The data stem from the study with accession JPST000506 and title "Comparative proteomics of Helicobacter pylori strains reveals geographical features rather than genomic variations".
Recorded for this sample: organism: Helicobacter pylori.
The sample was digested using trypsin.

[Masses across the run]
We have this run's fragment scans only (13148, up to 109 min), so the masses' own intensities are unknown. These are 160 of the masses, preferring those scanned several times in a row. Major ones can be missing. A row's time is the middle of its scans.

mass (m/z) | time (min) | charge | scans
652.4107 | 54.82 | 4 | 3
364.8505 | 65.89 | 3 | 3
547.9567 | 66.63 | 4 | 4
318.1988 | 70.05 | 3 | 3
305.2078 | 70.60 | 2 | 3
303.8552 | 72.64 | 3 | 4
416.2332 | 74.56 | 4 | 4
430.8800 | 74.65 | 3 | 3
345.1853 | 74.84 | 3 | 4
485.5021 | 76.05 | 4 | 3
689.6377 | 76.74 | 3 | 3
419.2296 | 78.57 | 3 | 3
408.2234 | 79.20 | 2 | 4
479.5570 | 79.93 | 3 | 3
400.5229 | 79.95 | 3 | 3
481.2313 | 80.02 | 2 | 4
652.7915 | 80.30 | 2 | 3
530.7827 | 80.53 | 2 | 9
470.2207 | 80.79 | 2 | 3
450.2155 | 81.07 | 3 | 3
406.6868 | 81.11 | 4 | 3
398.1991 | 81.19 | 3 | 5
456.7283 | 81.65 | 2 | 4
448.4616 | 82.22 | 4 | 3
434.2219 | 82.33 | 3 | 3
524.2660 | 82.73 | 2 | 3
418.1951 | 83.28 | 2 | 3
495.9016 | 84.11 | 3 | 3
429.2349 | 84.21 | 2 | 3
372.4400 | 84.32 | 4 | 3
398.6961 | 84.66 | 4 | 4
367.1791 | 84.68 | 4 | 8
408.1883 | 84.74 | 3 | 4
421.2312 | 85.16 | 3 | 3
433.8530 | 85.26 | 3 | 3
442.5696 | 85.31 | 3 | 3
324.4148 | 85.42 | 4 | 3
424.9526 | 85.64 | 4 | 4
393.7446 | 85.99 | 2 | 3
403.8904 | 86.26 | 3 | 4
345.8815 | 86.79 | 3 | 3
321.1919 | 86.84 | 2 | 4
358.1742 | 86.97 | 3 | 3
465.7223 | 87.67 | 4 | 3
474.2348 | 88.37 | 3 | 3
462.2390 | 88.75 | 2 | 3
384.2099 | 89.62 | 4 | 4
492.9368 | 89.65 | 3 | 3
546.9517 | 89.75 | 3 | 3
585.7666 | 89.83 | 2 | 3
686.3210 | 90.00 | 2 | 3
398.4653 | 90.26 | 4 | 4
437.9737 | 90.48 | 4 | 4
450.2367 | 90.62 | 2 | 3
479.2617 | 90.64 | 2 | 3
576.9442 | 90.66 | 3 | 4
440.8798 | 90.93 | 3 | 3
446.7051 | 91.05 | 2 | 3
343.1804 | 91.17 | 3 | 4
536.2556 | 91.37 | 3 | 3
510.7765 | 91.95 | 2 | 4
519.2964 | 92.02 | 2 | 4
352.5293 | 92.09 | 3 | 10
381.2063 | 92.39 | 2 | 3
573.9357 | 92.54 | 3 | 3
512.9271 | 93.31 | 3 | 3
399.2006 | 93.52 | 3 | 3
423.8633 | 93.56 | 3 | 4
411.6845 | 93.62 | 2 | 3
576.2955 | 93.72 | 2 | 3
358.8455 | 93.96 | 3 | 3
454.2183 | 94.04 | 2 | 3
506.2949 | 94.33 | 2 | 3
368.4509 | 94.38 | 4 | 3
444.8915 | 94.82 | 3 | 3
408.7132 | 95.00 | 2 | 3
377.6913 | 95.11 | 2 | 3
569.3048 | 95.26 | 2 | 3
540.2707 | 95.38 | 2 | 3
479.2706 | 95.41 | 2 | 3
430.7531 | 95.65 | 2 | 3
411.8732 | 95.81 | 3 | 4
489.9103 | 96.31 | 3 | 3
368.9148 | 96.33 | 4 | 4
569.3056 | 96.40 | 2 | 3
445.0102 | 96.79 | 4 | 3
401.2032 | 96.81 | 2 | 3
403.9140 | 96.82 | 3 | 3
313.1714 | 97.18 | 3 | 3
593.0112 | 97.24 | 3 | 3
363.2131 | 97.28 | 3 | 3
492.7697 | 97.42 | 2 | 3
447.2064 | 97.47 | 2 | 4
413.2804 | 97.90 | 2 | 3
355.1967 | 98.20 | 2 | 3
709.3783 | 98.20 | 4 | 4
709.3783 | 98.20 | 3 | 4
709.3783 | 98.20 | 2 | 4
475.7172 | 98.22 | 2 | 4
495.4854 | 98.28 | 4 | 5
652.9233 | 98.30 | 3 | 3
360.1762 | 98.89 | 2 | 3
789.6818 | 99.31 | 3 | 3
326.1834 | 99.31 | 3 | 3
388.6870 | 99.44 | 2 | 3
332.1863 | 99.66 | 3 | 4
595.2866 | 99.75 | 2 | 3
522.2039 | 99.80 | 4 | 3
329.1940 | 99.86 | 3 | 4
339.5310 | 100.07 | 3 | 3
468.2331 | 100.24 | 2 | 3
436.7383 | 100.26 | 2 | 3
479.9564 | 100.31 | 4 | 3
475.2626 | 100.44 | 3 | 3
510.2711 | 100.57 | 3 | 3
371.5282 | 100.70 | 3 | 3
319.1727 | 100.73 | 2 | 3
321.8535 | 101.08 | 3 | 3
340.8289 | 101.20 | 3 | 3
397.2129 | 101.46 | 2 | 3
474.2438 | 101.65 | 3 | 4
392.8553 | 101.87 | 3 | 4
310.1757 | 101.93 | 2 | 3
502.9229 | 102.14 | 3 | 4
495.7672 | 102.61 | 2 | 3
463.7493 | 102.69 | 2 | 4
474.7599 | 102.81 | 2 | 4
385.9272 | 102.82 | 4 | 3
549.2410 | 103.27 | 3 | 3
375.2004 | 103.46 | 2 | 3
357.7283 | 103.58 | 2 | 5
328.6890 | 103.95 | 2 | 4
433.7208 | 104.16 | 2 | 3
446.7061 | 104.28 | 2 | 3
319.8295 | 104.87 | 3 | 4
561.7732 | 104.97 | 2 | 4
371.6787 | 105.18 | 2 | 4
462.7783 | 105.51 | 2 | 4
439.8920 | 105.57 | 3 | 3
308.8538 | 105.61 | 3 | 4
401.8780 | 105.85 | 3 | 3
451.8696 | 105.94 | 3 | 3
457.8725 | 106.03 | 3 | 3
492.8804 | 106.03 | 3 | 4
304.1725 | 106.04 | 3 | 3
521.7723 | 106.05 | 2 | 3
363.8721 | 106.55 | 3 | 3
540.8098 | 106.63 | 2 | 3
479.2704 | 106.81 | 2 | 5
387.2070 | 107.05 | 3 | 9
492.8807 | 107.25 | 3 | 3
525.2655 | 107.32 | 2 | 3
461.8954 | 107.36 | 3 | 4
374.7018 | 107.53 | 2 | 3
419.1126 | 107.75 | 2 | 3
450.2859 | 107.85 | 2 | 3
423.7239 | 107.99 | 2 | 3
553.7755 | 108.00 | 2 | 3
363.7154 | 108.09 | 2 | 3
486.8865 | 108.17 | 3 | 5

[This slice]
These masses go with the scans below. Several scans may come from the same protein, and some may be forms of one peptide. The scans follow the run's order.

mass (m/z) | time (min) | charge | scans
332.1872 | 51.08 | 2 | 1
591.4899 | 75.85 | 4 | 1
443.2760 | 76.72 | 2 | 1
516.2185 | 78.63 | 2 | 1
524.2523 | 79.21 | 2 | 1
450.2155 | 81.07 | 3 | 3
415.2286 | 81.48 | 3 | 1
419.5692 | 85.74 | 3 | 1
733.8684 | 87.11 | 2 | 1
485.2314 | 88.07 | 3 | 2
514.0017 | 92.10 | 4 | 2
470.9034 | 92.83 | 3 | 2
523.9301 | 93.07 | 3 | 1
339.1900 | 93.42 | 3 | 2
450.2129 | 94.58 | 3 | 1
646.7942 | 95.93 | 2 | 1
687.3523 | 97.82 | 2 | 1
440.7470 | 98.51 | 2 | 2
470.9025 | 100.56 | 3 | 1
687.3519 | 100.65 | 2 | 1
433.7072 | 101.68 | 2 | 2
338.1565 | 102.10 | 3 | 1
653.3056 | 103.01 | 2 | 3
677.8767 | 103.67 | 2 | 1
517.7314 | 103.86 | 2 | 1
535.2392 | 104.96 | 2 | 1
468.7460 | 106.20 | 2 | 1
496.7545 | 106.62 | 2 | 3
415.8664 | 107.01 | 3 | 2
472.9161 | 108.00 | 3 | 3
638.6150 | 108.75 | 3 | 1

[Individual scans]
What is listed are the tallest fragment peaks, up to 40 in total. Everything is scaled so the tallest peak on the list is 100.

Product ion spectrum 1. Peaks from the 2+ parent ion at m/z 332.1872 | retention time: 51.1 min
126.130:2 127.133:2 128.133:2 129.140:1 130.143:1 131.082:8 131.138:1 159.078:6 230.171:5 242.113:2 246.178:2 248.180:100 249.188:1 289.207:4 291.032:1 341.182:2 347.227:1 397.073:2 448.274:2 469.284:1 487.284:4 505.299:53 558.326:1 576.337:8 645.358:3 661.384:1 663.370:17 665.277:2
ID: SAGTTVK
Match probability: 0.99
Other candidates: n/a
Explained peaks: y(2)+ 246.18; y(3)+ 347.23; y(4)+ 448.27; y(5)+ 505.30; y(6)+ 576.34; b(2)+ 159.08; y(5)-H2O+ 487.28; y(6)-H2O+ 558.33; a(2)+ 131.08; precursor+ 663.37

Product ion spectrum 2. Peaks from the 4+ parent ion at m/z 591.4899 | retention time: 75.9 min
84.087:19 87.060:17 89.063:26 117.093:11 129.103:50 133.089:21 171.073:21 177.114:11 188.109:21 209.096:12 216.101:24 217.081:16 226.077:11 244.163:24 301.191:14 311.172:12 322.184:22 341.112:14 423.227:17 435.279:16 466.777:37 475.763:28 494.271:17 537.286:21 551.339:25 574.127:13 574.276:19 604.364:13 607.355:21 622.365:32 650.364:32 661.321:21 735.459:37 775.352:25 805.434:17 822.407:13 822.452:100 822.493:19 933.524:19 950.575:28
ID: TDNNHYENNENNENSSENPK
Match probability: 0.90
Other candidates: n/a
Explained peaks: y(2)+ 244.16; y(5)+ 574.28; y(6)+ 661.32; y(7)+ 775.35; b(2)+ 217.08

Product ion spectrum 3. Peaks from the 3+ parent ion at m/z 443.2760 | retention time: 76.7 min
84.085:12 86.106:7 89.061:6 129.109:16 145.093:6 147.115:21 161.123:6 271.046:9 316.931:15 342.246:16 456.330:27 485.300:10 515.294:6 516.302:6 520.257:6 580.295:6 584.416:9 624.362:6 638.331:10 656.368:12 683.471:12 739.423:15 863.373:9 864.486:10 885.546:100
ID: unassigned

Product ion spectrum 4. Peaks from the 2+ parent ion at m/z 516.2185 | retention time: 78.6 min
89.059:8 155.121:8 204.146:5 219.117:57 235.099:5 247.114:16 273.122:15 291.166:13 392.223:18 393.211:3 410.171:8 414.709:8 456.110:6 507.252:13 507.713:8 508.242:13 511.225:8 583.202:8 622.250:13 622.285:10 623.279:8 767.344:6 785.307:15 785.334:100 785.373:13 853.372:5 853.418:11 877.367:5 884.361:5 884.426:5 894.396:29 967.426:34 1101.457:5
ID: M[Oxidation]VYDDTSGK
Match probability: 0.70
Other candidates: other - 0.30
Explained peaks: y(3)+ 291.17; y(7)+ 785.33; b(2)+ 247.11; b(3)+ 410.17; a(2)+ 219.12; precursor-NH3++ 507.71

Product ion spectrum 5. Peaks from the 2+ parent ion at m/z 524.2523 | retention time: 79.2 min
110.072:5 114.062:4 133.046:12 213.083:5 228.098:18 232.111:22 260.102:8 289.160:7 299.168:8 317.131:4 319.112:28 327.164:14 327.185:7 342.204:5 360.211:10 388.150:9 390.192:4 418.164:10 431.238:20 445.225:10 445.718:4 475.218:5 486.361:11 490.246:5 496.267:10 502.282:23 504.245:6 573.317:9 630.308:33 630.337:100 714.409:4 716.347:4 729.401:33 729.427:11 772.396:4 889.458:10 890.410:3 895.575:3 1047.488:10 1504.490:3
ID: SAC[Carbamidomethyl]VGAAAAGGR
Match probability: 0.99
Other candidates: n/a
Explained peaks: y(3)+ 289.16; y(5)+ 431.24; y(6)+ 502.28; y(7)+ 573.32; y(8)+ 630.34; y(9)+ 729.40; y(10)++ 445.23; b(3)+ 319.11; internal C[Carbamidomethyl]VG 317.13

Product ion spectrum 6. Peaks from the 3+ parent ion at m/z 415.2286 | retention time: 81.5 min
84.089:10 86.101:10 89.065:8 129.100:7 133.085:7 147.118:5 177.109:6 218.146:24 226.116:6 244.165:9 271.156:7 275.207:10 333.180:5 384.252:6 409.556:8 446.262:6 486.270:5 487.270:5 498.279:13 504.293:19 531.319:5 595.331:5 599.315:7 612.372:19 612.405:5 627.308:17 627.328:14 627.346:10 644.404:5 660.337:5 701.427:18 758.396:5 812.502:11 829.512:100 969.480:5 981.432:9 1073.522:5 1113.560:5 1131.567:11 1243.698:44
ID: NRLNELNDKK
Match probability: 0.90
Other candidates: n/a
Explained peaks: y(2)+ 275.21; y(8)++ 487.27; b(2)+ 271.16; b(4)+ 498.28; b(5)+ 627.33; b(8)+ 969.48; y(4)-H2O+ 486.27; precursor-NH3+++ 409.56

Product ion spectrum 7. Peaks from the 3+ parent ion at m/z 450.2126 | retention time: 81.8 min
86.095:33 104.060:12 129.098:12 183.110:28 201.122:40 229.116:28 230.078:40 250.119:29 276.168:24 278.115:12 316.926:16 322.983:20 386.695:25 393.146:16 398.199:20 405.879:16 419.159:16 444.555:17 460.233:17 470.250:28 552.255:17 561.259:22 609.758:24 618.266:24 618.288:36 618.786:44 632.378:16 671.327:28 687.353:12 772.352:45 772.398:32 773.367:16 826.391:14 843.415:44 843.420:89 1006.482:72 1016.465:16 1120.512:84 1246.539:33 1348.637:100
ID: LDNYATNSH[Carbamidomethyl]TR
Match probability: 0.90
Other candidates: n/a
Explained peaks: y(2)+ 276.17; y(3)+ 470.25; y(5)+ 671.33; y(6)++ 386.70; y(7)+ 843.42; y(8)+ 1006.48; y(9)+ 1120.51; y(10)++ 618.27; b(2)+ 229.12; y(7)-NH3+ 826.39; y(9)-NH3++ 552.26; y(10)-NH3++ 609.76; a(2)+ 201.12; precursor+ 1348.64; internal DNY 393.15; imm. L/I 86.10

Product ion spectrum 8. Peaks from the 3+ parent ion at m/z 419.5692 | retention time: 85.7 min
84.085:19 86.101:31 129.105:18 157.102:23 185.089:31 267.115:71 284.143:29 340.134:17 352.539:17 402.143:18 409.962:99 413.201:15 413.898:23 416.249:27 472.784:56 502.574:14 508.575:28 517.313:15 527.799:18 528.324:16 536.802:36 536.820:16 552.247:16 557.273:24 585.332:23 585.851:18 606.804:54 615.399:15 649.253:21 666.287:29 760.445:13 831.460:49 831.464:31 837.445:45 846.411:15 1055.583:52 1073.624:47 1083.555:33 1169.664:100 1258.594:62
ID: SPQLASRPTATK
Match probability: 0.99
Other candidates: n/a
Explained peaks: y(7)+ 760.45; y(8)+ 831.46; y(9)++ 472.78; y(10)++ 536.80; y(11)+ 1169.66; y(11)++ 585.33; b(2)+ 185.09; b(8)+ 837.45; y(10)-NH3+ 1055.58; y(10)-H2O++ 527.80; precursor-NH3+++ 413.90

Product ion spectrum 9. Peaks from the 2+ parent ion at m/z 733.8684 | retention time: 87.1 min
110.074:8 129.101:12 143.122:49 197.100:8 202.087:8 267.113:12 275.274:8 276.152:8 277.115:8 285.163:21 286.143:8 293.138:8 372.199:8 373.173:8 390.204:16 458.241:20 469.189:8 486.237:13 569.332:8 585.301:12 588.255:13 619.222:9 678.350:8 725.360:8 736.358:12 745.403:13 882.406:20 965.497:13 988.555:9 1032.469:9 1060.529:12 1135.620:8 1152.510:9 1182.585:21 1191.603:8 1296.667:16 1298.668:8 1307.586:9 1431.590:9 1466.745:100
ID: [Carbamidomethyl]-INSNVHNGAINEK
Match probability: 0.40
Other candidates: other - 0.60
Explained peaks: y(2)+ 276.15; y(3)+ 390.20; y(7)+ 745.40; y(11)+ 1182.59; b(2)+ 285.16; b(4)+ 486.24; b(5)+ 585.30; b(11)+ 1191.60; y(3)-NH3+ 373.17; b(10)-NH3+ 1060.53; a(4)+ 458.24; precursor-NH3++ 725.36; precursor+ 1466.75; imm. H 110.07

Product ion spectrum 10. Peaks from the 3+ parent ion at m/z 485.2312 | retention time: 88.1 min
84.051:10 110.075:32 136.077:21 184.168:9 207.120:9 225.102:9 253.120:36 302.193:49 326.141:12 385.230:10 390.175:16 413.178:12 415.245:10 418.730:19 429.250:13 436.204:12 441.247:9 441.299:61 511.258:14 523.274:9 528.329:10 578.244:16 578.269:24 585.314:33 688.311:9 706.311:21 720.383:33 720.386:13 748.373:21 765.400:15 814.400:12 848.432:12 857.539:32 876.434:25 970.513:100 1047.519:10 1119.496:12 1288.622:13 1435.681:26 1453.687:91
ID: [Carbamidomethyl]-KRENYQSTHSF
Match probability: 0.40
Other candidates: K[Carbamidomethyl]RENYQSTHSF - 0.30; KRE[Carbamidomethyl]NYQSTHSF - 0.05; other - 0.25
Explained peaks, taking the likeliest candidate: y(2)+ 253.12; y(3)+ 390.18; y(6)+ 706.31; b(4)+ 585.31; b(5)+ 748.37; b(6)+ 876.43; b(10)+ 1288.62; y(6)-H2O+ 688.31; a(5)+ 720.38; precursor+ 1453.69; internal STHS 413.18; imm. Y 136.08

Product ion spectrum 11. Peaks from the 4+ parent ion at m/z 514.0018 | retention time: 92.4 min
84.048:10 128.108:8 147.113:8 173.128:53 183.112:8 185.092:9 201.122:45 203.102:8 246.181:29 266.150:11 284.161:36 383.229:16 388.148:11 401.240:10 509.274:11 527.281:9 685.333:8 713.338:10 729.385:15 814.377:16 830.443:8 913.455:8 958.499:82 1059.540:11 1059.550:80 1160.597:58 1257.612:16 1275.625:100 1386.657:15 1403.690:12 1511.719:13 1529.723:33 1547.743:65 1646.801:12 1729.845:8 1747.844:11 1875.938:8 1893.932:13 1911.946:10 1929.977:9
ID: unassigned

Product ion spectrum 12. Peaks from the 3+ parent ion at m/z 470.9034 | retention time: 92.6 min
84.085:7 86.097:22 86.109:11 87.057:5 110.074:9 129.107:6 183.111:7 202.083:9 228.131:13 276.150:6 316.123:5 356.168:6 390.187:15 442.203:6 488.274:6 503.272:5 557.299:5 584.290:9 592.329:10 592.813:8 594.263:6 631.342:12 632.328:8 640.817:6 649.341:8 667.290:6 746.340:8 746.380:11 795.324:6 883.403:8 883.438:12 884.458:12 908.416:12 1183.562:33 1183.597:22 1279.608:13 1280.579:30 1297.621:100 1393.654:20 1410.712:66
ID: INSNVHN[Deamidated]GAINEK
Match probability: 0.90
Other candidates: n/a
Explained peaks: y(2)+ 276.15; y(6)+ 631.34; y(7)+ 746.38; y(8)+ 883.44; y(11)+ 1183.56; y(12)+ 1297.62; b(2)+ 228.13; b(9)+ 908.42; y(5)-NH3+ 557.30; y(12)-H2O+ 1279.61; y(12)-NH3+ 1280.58; internal NS 202.08; internal NSN 316.12; imm. L/I 86.10; imm. H 110.07

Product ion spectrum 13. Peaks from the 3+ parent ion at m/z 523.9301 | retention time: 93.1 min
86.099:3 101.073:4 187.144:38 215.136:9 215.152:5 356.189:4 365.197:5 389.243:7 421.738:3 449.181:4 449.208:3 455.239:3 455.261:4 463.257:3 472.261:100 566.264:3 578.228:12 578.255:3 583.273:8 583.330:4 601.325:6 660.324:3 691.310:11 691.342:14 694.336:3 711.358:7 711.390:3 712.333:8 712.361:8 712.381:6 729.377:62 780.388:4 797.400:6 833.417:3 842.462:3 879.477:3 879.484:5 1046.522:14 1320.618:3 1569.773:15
ID: [Carbamidomethyl]-LHTKNEVLENC[Carbamidomethyl]R
Match probability: 0.20
Other candidates: LHTK[Carbamidomethyl]NEVLENC[Carbamidomethyl]R - 0.05; LH[Carbamidomethyl]TKNEVLENC[Carbamidomethyl]R - 0.05; LHTKNE[Carbamidomethyl]VLENC[Carbamidomethyl]R - 0.05; other - 0.65
Explained peaks, taking the likeliest candidate: y(4)+ 578.23; y(5)+ 691.31; b(6)+ 780.39; b(7)+ 879.48; y(11)-H2O++ 691.34; precursor+ 1569.77; imm. L/I 86.10

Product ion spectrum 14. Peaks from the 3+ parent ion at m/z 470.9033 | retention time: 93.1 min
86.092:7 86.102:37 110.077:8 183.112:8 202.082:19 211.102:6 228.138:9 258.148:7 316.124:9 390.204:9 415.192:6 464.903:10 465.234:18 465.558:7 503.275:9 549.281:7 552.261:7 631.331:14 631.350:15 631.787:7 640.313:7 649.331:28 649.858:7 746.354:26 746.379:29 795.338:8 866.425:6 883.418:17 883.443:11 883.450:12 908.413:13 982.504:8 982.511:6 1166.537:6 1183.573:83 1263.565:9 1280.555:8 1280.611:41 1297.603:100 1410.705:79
The same precursor as scan 12. Recurring here: that scan's b(2)+, b(9)+, y(6)+, y(7)+, y(8)+, y(11)+ and y(12)+.
ID: INSNVHN[Deamidated]GAINEK
Match probability: 0.99
Other candidates: n/a
Explained peaks: y(3)+ 390.20; y(4)+ 503.28; y(6)+ 631.35; y(7)+ 746.38; y(8)+ 883.42; y(9)+ 982.50; y(11)+ 1183.57; y(12)+ 1297.60; b(2)+ 228.14; b(9)+ 908.41; y(2)-H2O+ 258.15; y(11)-NH3+ 1166.54; y(12)-NH3+ 1280.61; y(12)-H2O++ 640.31; precursor-H2O+++ 464.90; precursor-NH3+++ 465.23; precursor+ 1410.71; internal NS 202.08; internal NSN 316.12

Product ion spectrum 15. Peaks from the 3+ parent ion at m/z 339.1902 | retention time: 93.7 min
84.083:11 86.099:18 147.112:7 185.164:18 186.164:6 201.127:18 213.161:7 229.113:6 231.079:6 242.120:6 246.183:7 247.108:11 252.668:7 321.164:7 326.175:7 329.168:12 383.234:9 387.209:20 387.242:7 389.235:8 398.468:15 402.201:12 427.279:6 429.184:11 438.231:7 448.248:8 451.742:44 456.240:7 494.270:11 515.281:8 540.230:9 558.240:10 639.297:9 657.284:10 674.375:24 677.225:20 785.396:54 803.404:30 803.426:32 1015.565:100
ID: IVEYQHVK
Match probability: 0.99
Other candidates: n/a
Explained peaks: y(1)+ 147.11; y(2)+ 246.18; y(3)+ 383.23; y(5)+ 674.38; y(6)+ 803.40; y(6)++ 402.20; y(7)++ 451.74; b(2)+ 213.16; y(4)-NH3+ 494.27; y(5)-NH3++ 329.17; y(6)-H2O+ 785.40; a(2)+ 185.16; precursor+ 1015.57; imm. L/I 86.10

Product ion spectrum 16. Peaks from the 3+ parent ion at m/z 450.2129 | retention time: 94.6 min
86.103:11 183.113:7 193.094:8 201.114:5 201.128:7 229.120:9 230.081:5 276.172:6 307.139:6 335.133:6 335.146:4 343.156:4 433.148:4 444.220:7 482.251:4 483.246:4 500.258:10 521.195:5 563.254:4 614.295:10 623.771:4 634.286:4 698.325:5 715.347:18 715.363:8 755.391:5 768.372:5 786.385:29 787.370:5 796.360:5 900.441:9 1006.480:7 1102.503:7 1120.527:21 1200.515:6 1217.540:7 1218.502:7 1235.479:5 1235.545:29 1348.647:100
ID: unassigned

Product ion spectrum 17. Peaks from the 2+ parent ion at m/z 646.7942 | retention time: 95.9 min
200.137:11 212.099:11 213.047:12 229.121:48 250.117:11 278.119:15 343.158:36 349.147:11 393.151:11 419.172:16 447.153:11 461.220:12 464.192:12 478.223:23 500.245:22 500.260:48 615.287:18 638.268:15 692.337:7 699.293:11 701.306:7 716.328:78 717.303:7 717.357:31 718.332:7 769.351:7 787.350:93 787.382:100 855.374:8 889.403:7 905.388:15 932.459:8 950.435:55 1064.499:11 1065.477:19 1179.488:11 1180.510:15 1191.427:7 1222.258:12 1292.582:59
Against scan 7, the neutral mass is about 56.04 Da lighter. Shared peaks include scan 7's b(2)+. Shifted by that mass: scan 7's y(5)+ to 615.29, y(7)+ to 787.38, y(8)+ to 950.44.
ID: LDNYATN[Deamidated]SHTR
Match probability: 0.99
Other candidates: n/a
Explained peaks: y(4)+ 500.26; y(5)+ 615.29; y(6)+ 716.33; y(7)+ 787.38; y(8)+ 950.44; y(10)+ 1179.49; b(2)+ 229.12; b(3)+ 343.16; y(6)-NH3+ 699.29; y(7)-H2O+ 769.35

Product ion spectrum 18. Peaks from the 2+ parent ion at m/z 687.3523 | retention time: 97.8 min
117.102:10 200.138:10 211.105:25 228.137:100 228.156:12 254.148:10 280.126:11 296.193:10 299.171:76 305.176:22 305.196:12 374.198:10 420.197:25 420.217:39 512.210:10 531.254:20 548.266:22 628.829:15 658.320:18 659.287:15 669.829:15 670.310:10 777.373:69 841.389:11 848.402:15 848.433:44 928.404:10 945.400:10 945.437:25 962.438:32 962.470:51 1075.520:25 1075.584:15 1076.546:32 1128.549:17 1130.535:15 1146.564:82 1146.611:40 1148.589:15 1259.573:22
ID: VQALNATQQN[Deamidated]SAK
Match probability: 0.95
Other candidates: n/a
Explained peaks: y(3)+ 305.18; y(4)+ 420.20; y(5)+ 548.27; y(7)+ 777.37; y(8)+ 848.40; y(9)+ 962.44; y(10)+ 1075.52; y(11)+ 1146.56; b(2)+ 228.14; b(3)+ 299.17; y(6)-H2O+ 658.32; y(6)-NH3+ 659.29; y(9)-NH3+ 945.44; y(11)-H2O+ 1128.55; b(2)-NH3+ 211.11; a(2)+ 200.14

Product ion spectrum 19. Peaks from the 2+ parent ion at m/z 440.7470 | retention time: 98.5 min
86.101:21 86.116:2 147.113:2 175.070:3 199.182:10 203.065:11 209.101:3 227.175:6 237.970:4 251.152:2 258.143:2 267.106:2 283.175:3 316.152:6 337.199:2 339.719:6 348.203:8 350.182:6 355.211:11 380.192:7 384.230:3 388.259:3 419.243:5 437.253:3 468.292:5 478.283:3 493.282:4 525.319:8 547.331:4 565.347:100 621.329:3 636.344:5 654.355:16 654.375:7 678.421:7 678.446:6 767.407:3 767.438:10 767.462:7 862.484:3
ID: SDIPLHAK
Match probability: 0.95
Other candidates: n/a
Explained peaks: y(1)+ 147.11; y(3)+ 355.21; y(4)+ 468.29; y(5)+ 565.35; y(5)++ 283.18; y(6)+ 678.42; y(6)++ 339.72; b(2)+ 203.07; b(3)+ 316.15; y(3)-H2O+ 337.20; a(2)+ 175.07; internal LH 251.15; internal PLH 348.20; internal PLHA 419.24

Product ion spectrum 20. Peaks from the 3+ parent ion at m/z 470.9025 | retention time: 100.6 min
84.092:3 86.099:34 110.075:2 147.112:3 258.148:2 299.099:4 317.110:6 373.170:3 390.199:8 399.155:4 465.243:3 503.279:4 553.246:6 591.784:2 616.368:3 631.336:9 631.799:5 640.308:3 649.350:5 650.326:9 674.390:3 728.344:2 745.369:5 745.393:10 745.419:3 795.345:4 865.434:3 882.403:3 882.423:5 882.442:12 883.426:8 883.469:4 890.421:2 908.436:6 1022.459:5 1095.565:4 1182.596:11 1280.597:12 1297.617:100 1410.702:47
The same precursor as scan 14, but 7 min later. A modification may sit on another residue here, which would move the fragments between the two sites. Recurring here: scan 14's y(3)+, y(4)+, y(6)+ and y(12)+.
ID: IN[Deamidated]SNVHNGAINEK
Match probability: 0.85
Other candidates: INSN[Deamidated]VHNGAINEK - 0.10
Explained peaks, taking the likeliest candidate: y(1)+ 147.11; y(3)+ 390.20; y(4)+ 503.28; y(6)+ 631.34; y(7)+ 745.39; y(8)+ 882.44; y(10)+ 1095.57; y(11)+ 1182.60; y(12)+ 1297.62; b(9)+ 908.44; y(2)-H2O+ 258.15; y(3)-NH3+ 373.17; y(7)-NH3+ 728.34; y(12)-NH3+ 1280.60; y(12)-H2O++ 640.31; b(9)-H2O+ 890.42; precursor+ 1410.70; internal N[Deamidated]SN-H2O 299.10; internal N[Deamidated]SN 317.11; imm. L/I 86.10

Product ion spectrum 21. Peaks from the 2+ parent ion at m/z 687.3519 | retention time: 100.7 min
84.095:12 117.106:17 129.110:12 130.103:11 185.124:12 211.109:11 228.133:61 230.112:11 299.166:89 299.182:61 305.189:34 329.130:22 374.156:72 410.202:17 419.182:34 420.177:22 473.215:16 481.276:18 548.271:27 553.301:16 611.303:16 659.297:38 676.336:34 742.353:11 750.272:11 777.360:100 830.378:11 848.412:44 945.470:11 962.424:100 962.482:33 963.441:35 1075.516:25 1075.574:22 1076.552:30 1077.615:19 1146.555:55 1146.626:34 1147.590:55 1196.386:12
Same precursor as scan 18, but 3 min later. Recurring here: that scan's b(2)+, b(3)+, y(5)+, y(7)+, y(8)+ and y(11)+.
ID: VQALNATQQN[Deamidated]SAK
Match probability: 0.60
Other candidates: VQALNATQQ[Deamidated]NSAK - 0.35
Explained peaks, taking the likeliest candidate: y(5)+ 548.27; y(6)+ 676.34; y(7)+ 777.36; y(8)+ 848.41; y(11)+ 1146.56; b(2)+ 228.13; b(3)+ 299.17; y(6)-NH3+ 659.30; y(9)-NH3++ 473.22; b(2)-NH3+ 211.11

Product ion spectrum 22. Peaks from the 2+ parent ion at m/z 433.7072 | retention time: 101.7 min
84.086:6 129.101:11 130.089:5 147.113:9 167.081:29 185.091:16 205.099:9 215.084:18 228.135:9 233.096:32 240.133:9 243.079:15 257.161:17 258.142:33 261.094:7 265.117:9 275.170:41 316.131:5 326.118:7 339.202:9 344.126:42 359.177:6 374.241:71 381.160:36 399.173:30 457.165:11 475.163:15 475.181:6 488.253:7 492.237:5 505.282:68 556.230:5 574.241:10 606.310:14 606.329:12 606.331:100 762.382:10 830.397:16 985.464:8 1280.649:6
ID: EMTMVQK
Match probability: 0.95
Other candidates: n/a
Explained peaks: y(1)+ 147.11; y(2)+ 275.17; y(3)+ 374.24; y(4)+ 505.28; y(5)+ 606.33; b(2)+ 261.09; y(1)-H2O+ 129.10; y(1)-NH3+ 130.09; y(2)-H2O+ 257.16; y(2)-NH3+ 258.14; y(4)-NH3+ 488.25; b(2)-H2O+ 243.08; b(3)-H2O+ 344.13; b(5)-H2O+ 574.24; a(2)+ 233.10; internal VQ 228.14; internal MVQ 359.18

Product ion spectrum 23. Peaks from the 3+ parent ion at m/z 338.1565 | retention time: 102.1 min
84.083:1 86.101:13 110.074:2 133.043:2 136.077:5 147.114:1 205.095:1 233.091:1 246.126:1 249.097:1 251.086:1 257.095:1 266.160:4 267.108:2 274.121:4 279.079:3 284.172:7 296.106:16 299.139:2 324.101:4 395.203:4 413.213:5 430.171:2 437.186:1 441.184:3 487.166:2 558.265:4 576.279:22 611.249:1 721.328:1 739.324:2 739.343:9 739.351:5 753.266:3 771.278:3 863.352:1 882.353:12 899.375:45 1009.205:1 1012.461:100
ID: IC[Carbamidomethyl]YYEHK
Match probability: 0.99
Other candidates: n/a
Explained peaks: y(1)+ 147.11; y(2)+ 284.17; y(3)+ 413.21; y(4)+ 576.28; y(5)+ 739.34; y(6)+ 899.38; b(2)+ 274.12; b(3)+ 437.19; y(2)-H2O+ 266.16; y(3)-H2O+ 395.20; y(4)-H2O+ 558.27; y(5)-H2O+ 721.33; y(6)-NH3+ 882.35; y(6)-H2O++ 441.18; a(2)+ 246.13; precursor+ 1012.46; internal EH-H2O 249.10; internal EH 267.11; internal C[Carbamidomethyl]Y-CO 296.11; internal C[Carbamidomethyl]Y 324.10; internal YEH 430.17; internal C[Carbamidomethyl]YY 487.17; imm. H 110.07; imm. C(cam) 133.04; imm. Y 136.08

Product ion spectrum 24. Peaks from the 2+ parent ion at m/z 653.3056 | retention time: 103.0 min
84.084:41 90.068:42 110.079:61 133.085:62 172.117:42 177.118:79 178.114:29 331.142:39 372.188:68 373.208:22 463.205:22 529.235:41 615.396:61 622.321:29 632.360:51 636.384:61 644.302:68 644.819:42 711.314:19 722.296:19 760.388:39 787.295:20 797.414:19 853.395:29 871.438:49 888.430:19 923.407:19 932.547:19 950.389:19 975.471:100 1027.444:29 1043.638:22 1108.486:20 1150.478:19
ID: QAMSQEEIQNK
Match probability: 0.60
Other candidates: other - 0.40
Explained peaks: y(6)+ 760.39; y(7)+ 888.43; y(8)+ 975.47; b(3)+ 331.14; y(3)-NH3+ 372.19; b(7)-NH3+ 787.30; b(9)-H2O+ 1027.44; precursor-H2O++ 644.30

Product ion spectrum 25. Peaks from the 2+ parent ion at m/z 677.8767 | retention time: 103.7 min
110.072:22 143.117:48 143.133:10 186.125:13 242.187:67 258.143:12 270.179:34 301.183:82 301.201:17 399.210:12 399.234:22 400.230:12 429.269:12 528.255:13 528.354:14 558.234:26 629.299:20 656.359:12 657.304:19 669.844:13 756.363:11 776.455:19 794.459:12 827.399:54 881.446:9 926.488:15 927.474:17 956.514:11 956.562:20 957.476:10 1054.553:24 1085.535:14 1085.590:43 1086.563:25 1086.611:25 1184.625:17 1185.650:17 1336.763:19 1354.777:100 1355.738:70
ID: [Carbamidomethyl]-IVEYQHVKPGK
Match probability: 0.85
Other candidates: other - 0.15
Explained peaks: y(3)+ 301.18; y(5)+ 528.35; y(8)+ 956.51; y(9)+ 1085.59; y(10)+ 1184.63; b(2)+ 270.18; b(6)+ 827.40; b(7)+ 926.49; b(8)+ 1054.55; y(7)-NH3+ 776.46; a(1)+ 143.12; a(2)+ 242.19; internal YQHV 528.26; imm. H 110.07

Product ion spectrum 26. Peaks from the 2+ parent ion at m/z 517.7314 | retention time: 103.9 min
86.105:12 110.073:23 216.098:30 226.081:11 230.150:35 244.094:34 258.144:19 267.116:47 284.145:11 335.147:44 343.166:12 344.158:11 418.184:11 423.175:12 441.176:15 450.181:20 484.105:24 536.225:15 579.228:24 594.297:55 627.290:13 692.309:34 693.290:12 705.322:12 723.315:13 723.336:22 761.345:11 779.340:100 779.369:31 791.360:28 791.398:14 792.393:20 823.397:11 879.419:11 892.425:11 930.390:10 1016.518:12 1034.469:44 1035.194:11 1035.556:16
ID: NEVLEN[Deamidated]C[Carbamidomethyl]R
Match probability: 0.99
Other candidates: n/a
Explained peaks: y(2)+ 335.15; y(3)+ 450.18; y(4)+ 579.23; y(5)+ 692.31; y(6)+ 791.36; b(2)+ 244.09; b(3)+ 343.17; b(2)-H2O+ 226.08; a(2)+ 216.10; precursor+ 1034.47

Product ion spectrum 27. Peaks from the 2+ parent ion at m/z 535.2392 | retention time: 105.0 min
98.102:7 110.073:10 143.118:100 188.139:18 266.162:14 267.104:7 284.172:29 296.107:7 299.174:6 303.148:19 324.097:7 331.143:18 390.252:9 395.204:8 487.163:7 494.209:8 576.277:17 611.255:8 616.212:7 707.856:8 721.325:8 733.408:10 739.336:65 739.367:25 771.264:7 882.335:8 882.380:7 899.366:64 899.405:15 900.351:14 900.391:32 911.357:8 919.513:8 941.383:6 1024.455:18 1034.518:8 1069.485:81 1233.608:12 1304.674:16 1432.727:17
Against scan 23, this peptide measures about 57.02 Da heavier. Shared peaks include scan 23's y(2)+, y(4)+, y(5)+ and y(6)+. Moved by the same mass: scan 23's b(2)+ to 331.14, b(3)+ to 494.21.
ID: [Carbamidomethyl]-IC[Carbamidomethyl]YYEHK
Match probability: 0.85
Other candidates: other - 0.15
Explained peaks: y(2)+ 284.17; y(4)+ 576.28; y(5)+ 739.34; y(6)+ 899.37; b(2)+ 331.14; b(3)+ 494.21; y(2)-H2O+ 266.16; y(3)-H2O+ 395.20; y(5)-H2O+ 721.33; y(6)-NH3+ 882.34; a(1)+ 143.12; a(2)+ 303.15; internal C[Carbamidomethyl]YY 487.16; imm. H 110.07

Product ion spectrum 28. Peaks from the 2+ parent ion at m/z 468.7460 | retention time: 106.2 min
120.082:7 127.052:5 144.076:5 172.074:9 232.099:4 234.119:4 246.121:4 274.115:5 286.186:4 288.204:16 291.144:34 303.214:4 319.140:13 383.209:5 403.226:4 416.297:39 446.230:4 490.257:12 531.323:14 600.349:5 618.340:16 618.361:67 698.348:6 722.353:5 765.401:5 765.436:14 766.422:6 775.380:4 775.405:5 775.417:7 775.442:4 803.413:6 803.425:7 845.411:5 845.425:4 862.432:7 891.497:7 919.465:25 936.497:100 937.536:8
ID: [Carbamidomethyl]-NFSDIRK
Match probability: 0.85
Other candidates: other - 0.15
Explained peaks: y(2)+ 303.21; y(3)+ 416.30; y(4)+ 531.32; y(5)+ 618.36; y(6)+ 765.44; y(6)++ 383.21; b(1)+ 172.07; b(2)+ 319.14; y(2)-NH3+ 286.19; y(5)-H2O+ 600.35; a(1)+ 144.08; a(2)+ 291.14; imm. F 120.08

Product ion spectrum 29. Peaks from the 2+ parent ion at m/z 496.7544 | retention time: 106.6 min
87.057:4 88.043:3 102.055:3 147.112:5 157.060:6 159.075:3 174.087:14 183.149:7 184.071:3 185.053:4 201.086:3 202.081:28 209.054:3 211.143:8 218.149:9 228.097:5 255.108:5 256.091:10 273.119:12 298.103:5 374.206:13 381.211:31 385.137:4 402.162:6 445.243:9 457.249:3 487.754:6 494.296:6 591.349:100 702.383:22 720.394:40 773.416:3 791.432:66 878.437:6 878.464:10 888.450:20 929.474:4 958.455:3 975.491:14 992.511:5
ID: NSAEPIYAK
Match probability: 0.99
Other candidates: n/a
Explained peaks: y(1)+ 147.11; y(2)+ 218.15; y(3)+ 381.21; y(4)+ 494.30; y(5)+ 591.35; y(6)+ 720.39; y(7)+ 791.43; y(8)+ 878.46; b(2)+ 202.08; b(3)+ 273.12; b(4)+ 402.16; y(6)-H2O+ 702.38; y(7)-H2O+ 773.42; b(2)-H2O+ 184.07; b(2)-NH3+ 185.05; b(3)-H2O+ 255.11; b(3)-NH3+ 256.09; b(4)-NH3+ 385.14; a(2)+ 174.09; precursor-H2O++ 487.75; internal SA 159.08; internal PI-CO 183.15; internal AE 201.09; internal PI 211.14; internal PIY 374.21; internal PIYA 445.24; imm. E 102.06

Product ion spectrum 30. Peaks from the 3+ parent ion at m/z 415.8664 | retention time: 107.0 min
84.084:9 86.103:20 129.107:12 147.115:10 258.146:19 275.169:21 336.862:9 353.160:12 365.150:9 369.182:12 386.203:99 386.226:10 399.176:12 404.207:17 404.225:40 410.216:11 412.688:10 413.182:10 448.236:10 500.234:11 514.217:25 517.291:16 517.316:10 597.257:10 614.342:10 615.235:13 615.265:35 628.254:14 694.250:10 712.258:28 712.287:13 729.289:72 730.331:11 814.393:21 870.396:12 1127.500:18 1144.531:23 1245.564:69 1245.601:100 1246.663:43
ID: [Carbamidomethyl]-TGHFDNLEQK
Match probability: 0.45
Other candidates: TGH[Carbamidomethyl]FDNLEQK - 0.25; other - 0.30
Explained peaks, taking the likeliest candidate: y(1)+ 147.12; y(2)+ 275.17; y(3)+ 404.21; y(4)+ 517.29; b(3)+ 353.16; b(4)+ 500.23; b(6)+ 729.29; b(6)++ 365.15; y(2)-NH3+ 258.15; y(3)-H2O+ 386.20; b(6)-NH3+ 712.26; b(7)-H2O++ 412.69; b(7)-NH3++ 413.18

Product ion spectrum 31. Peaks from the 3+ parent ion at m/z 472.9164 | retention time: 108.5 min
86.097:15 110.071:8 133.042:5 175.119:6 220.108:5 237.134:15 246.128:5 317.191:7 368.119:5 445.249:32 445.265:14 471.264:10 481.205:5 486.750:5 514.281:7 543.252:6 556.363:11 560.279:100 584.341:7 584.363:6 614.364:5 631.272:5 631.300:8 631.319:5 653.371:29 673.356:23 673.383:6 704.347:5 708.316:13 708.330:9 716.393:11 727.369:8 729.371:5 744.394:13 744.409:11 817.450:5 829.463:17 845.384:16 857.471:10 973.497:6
ID: KRGEIC[Carbamidomethyl]IN[Deamidated]GAAAR
Match probability: 0.99
Other candidates: n/a
Explained peaks: y(1)+ 175.12; y(3)+ 317.19; y(5)+ 445.25; y(6)+ 560.28; y(7)+ 673.36; b(4)+ 471.26; b(5)+ 584.34; b(6)+ 744.39; b(7)+ 857.47; b(8)++ 486.75; y(6)-NH3+ 543.25; b(6)-NH3+ 727.37; a(7)+ 829.46; imm. L/I 86.10; imm. C(cam) 133.04

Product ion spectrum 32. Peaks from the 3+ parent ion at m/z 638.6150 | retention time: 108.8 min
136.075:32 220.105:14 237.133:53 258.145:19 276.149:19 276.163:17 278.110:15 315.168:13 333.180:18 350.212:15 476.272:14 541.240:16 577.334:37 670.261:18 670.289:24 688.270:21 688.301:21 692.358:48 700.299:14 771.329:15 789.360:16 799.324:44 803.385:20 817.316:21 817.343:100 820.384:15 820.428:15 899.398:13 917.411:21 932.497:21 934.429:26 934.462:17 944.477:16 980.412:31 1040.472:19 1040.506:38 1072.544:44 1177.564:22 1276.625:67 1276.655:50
ID: [Carbamidomethyl]-ERESEEYNQDTTVEK
Match probability: 0.30
Other candidates: other - 0.70
Explained peaks: y(2)+ 276.16; y(5)+ 577.33; y(6)+ 692.36; y(8)+ 934.46; b(5)+ 688.30; b(6)+ 817.34; b(7)+ 980.41; y(7)-NH3+ 803.39; b(4)-H2O+ 541.24; b(5)-H2O+ 670.29

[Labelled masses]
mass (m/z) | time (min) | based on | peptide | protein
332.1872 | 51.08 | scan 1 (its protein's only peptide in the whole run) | SAGTTVK | alpA (rests on one peptide)
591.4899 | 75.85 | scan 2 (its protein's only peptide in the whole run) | TDNNHYENNENNENSSENPK | rnj (rests on one peptide)
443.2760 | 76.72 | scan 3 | not assigned | -
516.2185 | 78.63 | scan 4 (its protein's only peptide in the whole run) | M[Oxidation]VYDDTSGK (uncertain) | Rhodanese-like domain-containing protein (A0A7K1P025), if the peptide is right (rests on one peptide)
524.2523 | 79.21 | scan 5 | SAC[Carbamidomethyl]VGAAAAGGR | 2-oxoacid:ferredoxin oxidoreductase subunit alpha (A0ABD7CCW7)
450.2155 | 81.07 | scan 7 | LDNYATNSH[Carbamidomethyl]TR | cagA
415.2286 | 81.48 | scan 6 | NRLNELNDKK | dnaA
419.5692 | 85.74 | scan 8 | SPQLASRPTATK | alpB
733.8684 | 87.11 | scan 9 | [Carbamidomethyl]-INSNVHNGAINEK (only a guess) | a variant or close relative of cagA, if the peptide is right
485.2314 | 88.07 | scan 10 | [Carbamidomethyl]-KRENYQSTHSF (only a guess) | hypB, if the peptide is right
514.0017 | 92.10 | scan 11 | not assigned | -
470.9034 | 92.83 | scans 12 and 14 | INSNVHN[Deamidated]GAINEK | a variant or close relative of cagA
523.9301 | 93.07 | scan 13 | [Carbamidomethyl]-LHTKNEVLENC[Carbamidomethyl]R (only a guess) | amiE, if the peptide is right
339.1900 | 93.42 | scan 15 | IVEYQHVK | efp
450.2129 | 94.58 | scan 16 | not assigned | -
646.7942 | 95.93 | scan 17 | LDNYATN[Deamidated]SHTR | cagA
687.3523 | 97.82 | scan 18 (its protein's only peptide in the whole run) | VQALNATQQN[Deamidated]SAK | a variant or close relative of DsbA family protein (A0A0L0PMH8) (rests on one peptide)
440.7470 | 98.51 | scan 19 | SDIPLHAK | acnB
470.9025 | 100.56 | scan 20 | IN[Deamidated]SNVHNGAINEK (site uncertain) | a variant or close relative of cagA
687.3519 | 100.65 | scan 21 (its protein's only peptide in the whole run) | VQALNATQQN[Deamidated]SAK (site uncertain) | a variant or close relative of DsbA family protein (A0A0L0PMH8) (rests on one peptide)
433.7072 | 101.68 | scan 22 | EMTMVQK | Nitrogen fixation protein NifU (A0A7K1NYC8)
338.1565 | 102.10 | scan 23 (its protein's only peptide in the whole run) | IC[Carbamidomethyl]YYEHK | Sodium:calcium antiporter (A0ABD7CBC3) (rests on one peptide)
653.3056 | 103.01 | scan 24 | QAMSQEEIQNK (uncertain) | a variant or close relative of cagA, if the peptide is right
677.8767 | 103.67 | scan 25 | [Carbamidomethyl]-IVEYQHVKPGK | efp
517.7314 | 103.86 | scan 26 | NEVLEN[Deamidated]C[Carbamidomethyl]R | amiE
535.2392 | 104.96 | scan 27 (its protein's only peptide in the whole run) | [Carbamidomethyl]-IC[Carbamidomethyl]YYEHK | Sodium:calcium antiporter (A0ABD7CBC3) (rests on one peptide)
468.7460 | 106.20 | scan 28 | [Carbamidomethyl]-NFSDIRK | cagA
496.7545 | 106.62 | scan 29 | NSAEPIYAK | a variant or close relative of cagA
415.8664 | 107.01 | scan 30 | [Carbamidomethyl]-TGHFDNLEQK (only a guess) | a variant or close relative of cagA, if the peptide is right
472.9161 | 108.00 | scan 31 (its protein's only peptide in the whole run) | KRGEIC[Carbamidomethyl]IN[Deamidated]GAAAR | panD (rests on one peptide)
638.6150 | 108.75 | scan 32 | [Carbamidomethyl]-ERESEEYNQDTTVEK (only a guess) | lpoB, if the peptide is right

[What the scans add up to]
- Scans 7, 12, 14, 17, 20, 28 and 29: 4 peptides of Cag pathogenicity island protein (cagA, Q9RF16) or of its close relatives. Scans 9, 24 and 30 may belong here too.
- Scans 15 and 25: 2 peptides of Elongation factor P (efp, P56004). These scans cover residues 23-33 of its 187 residues.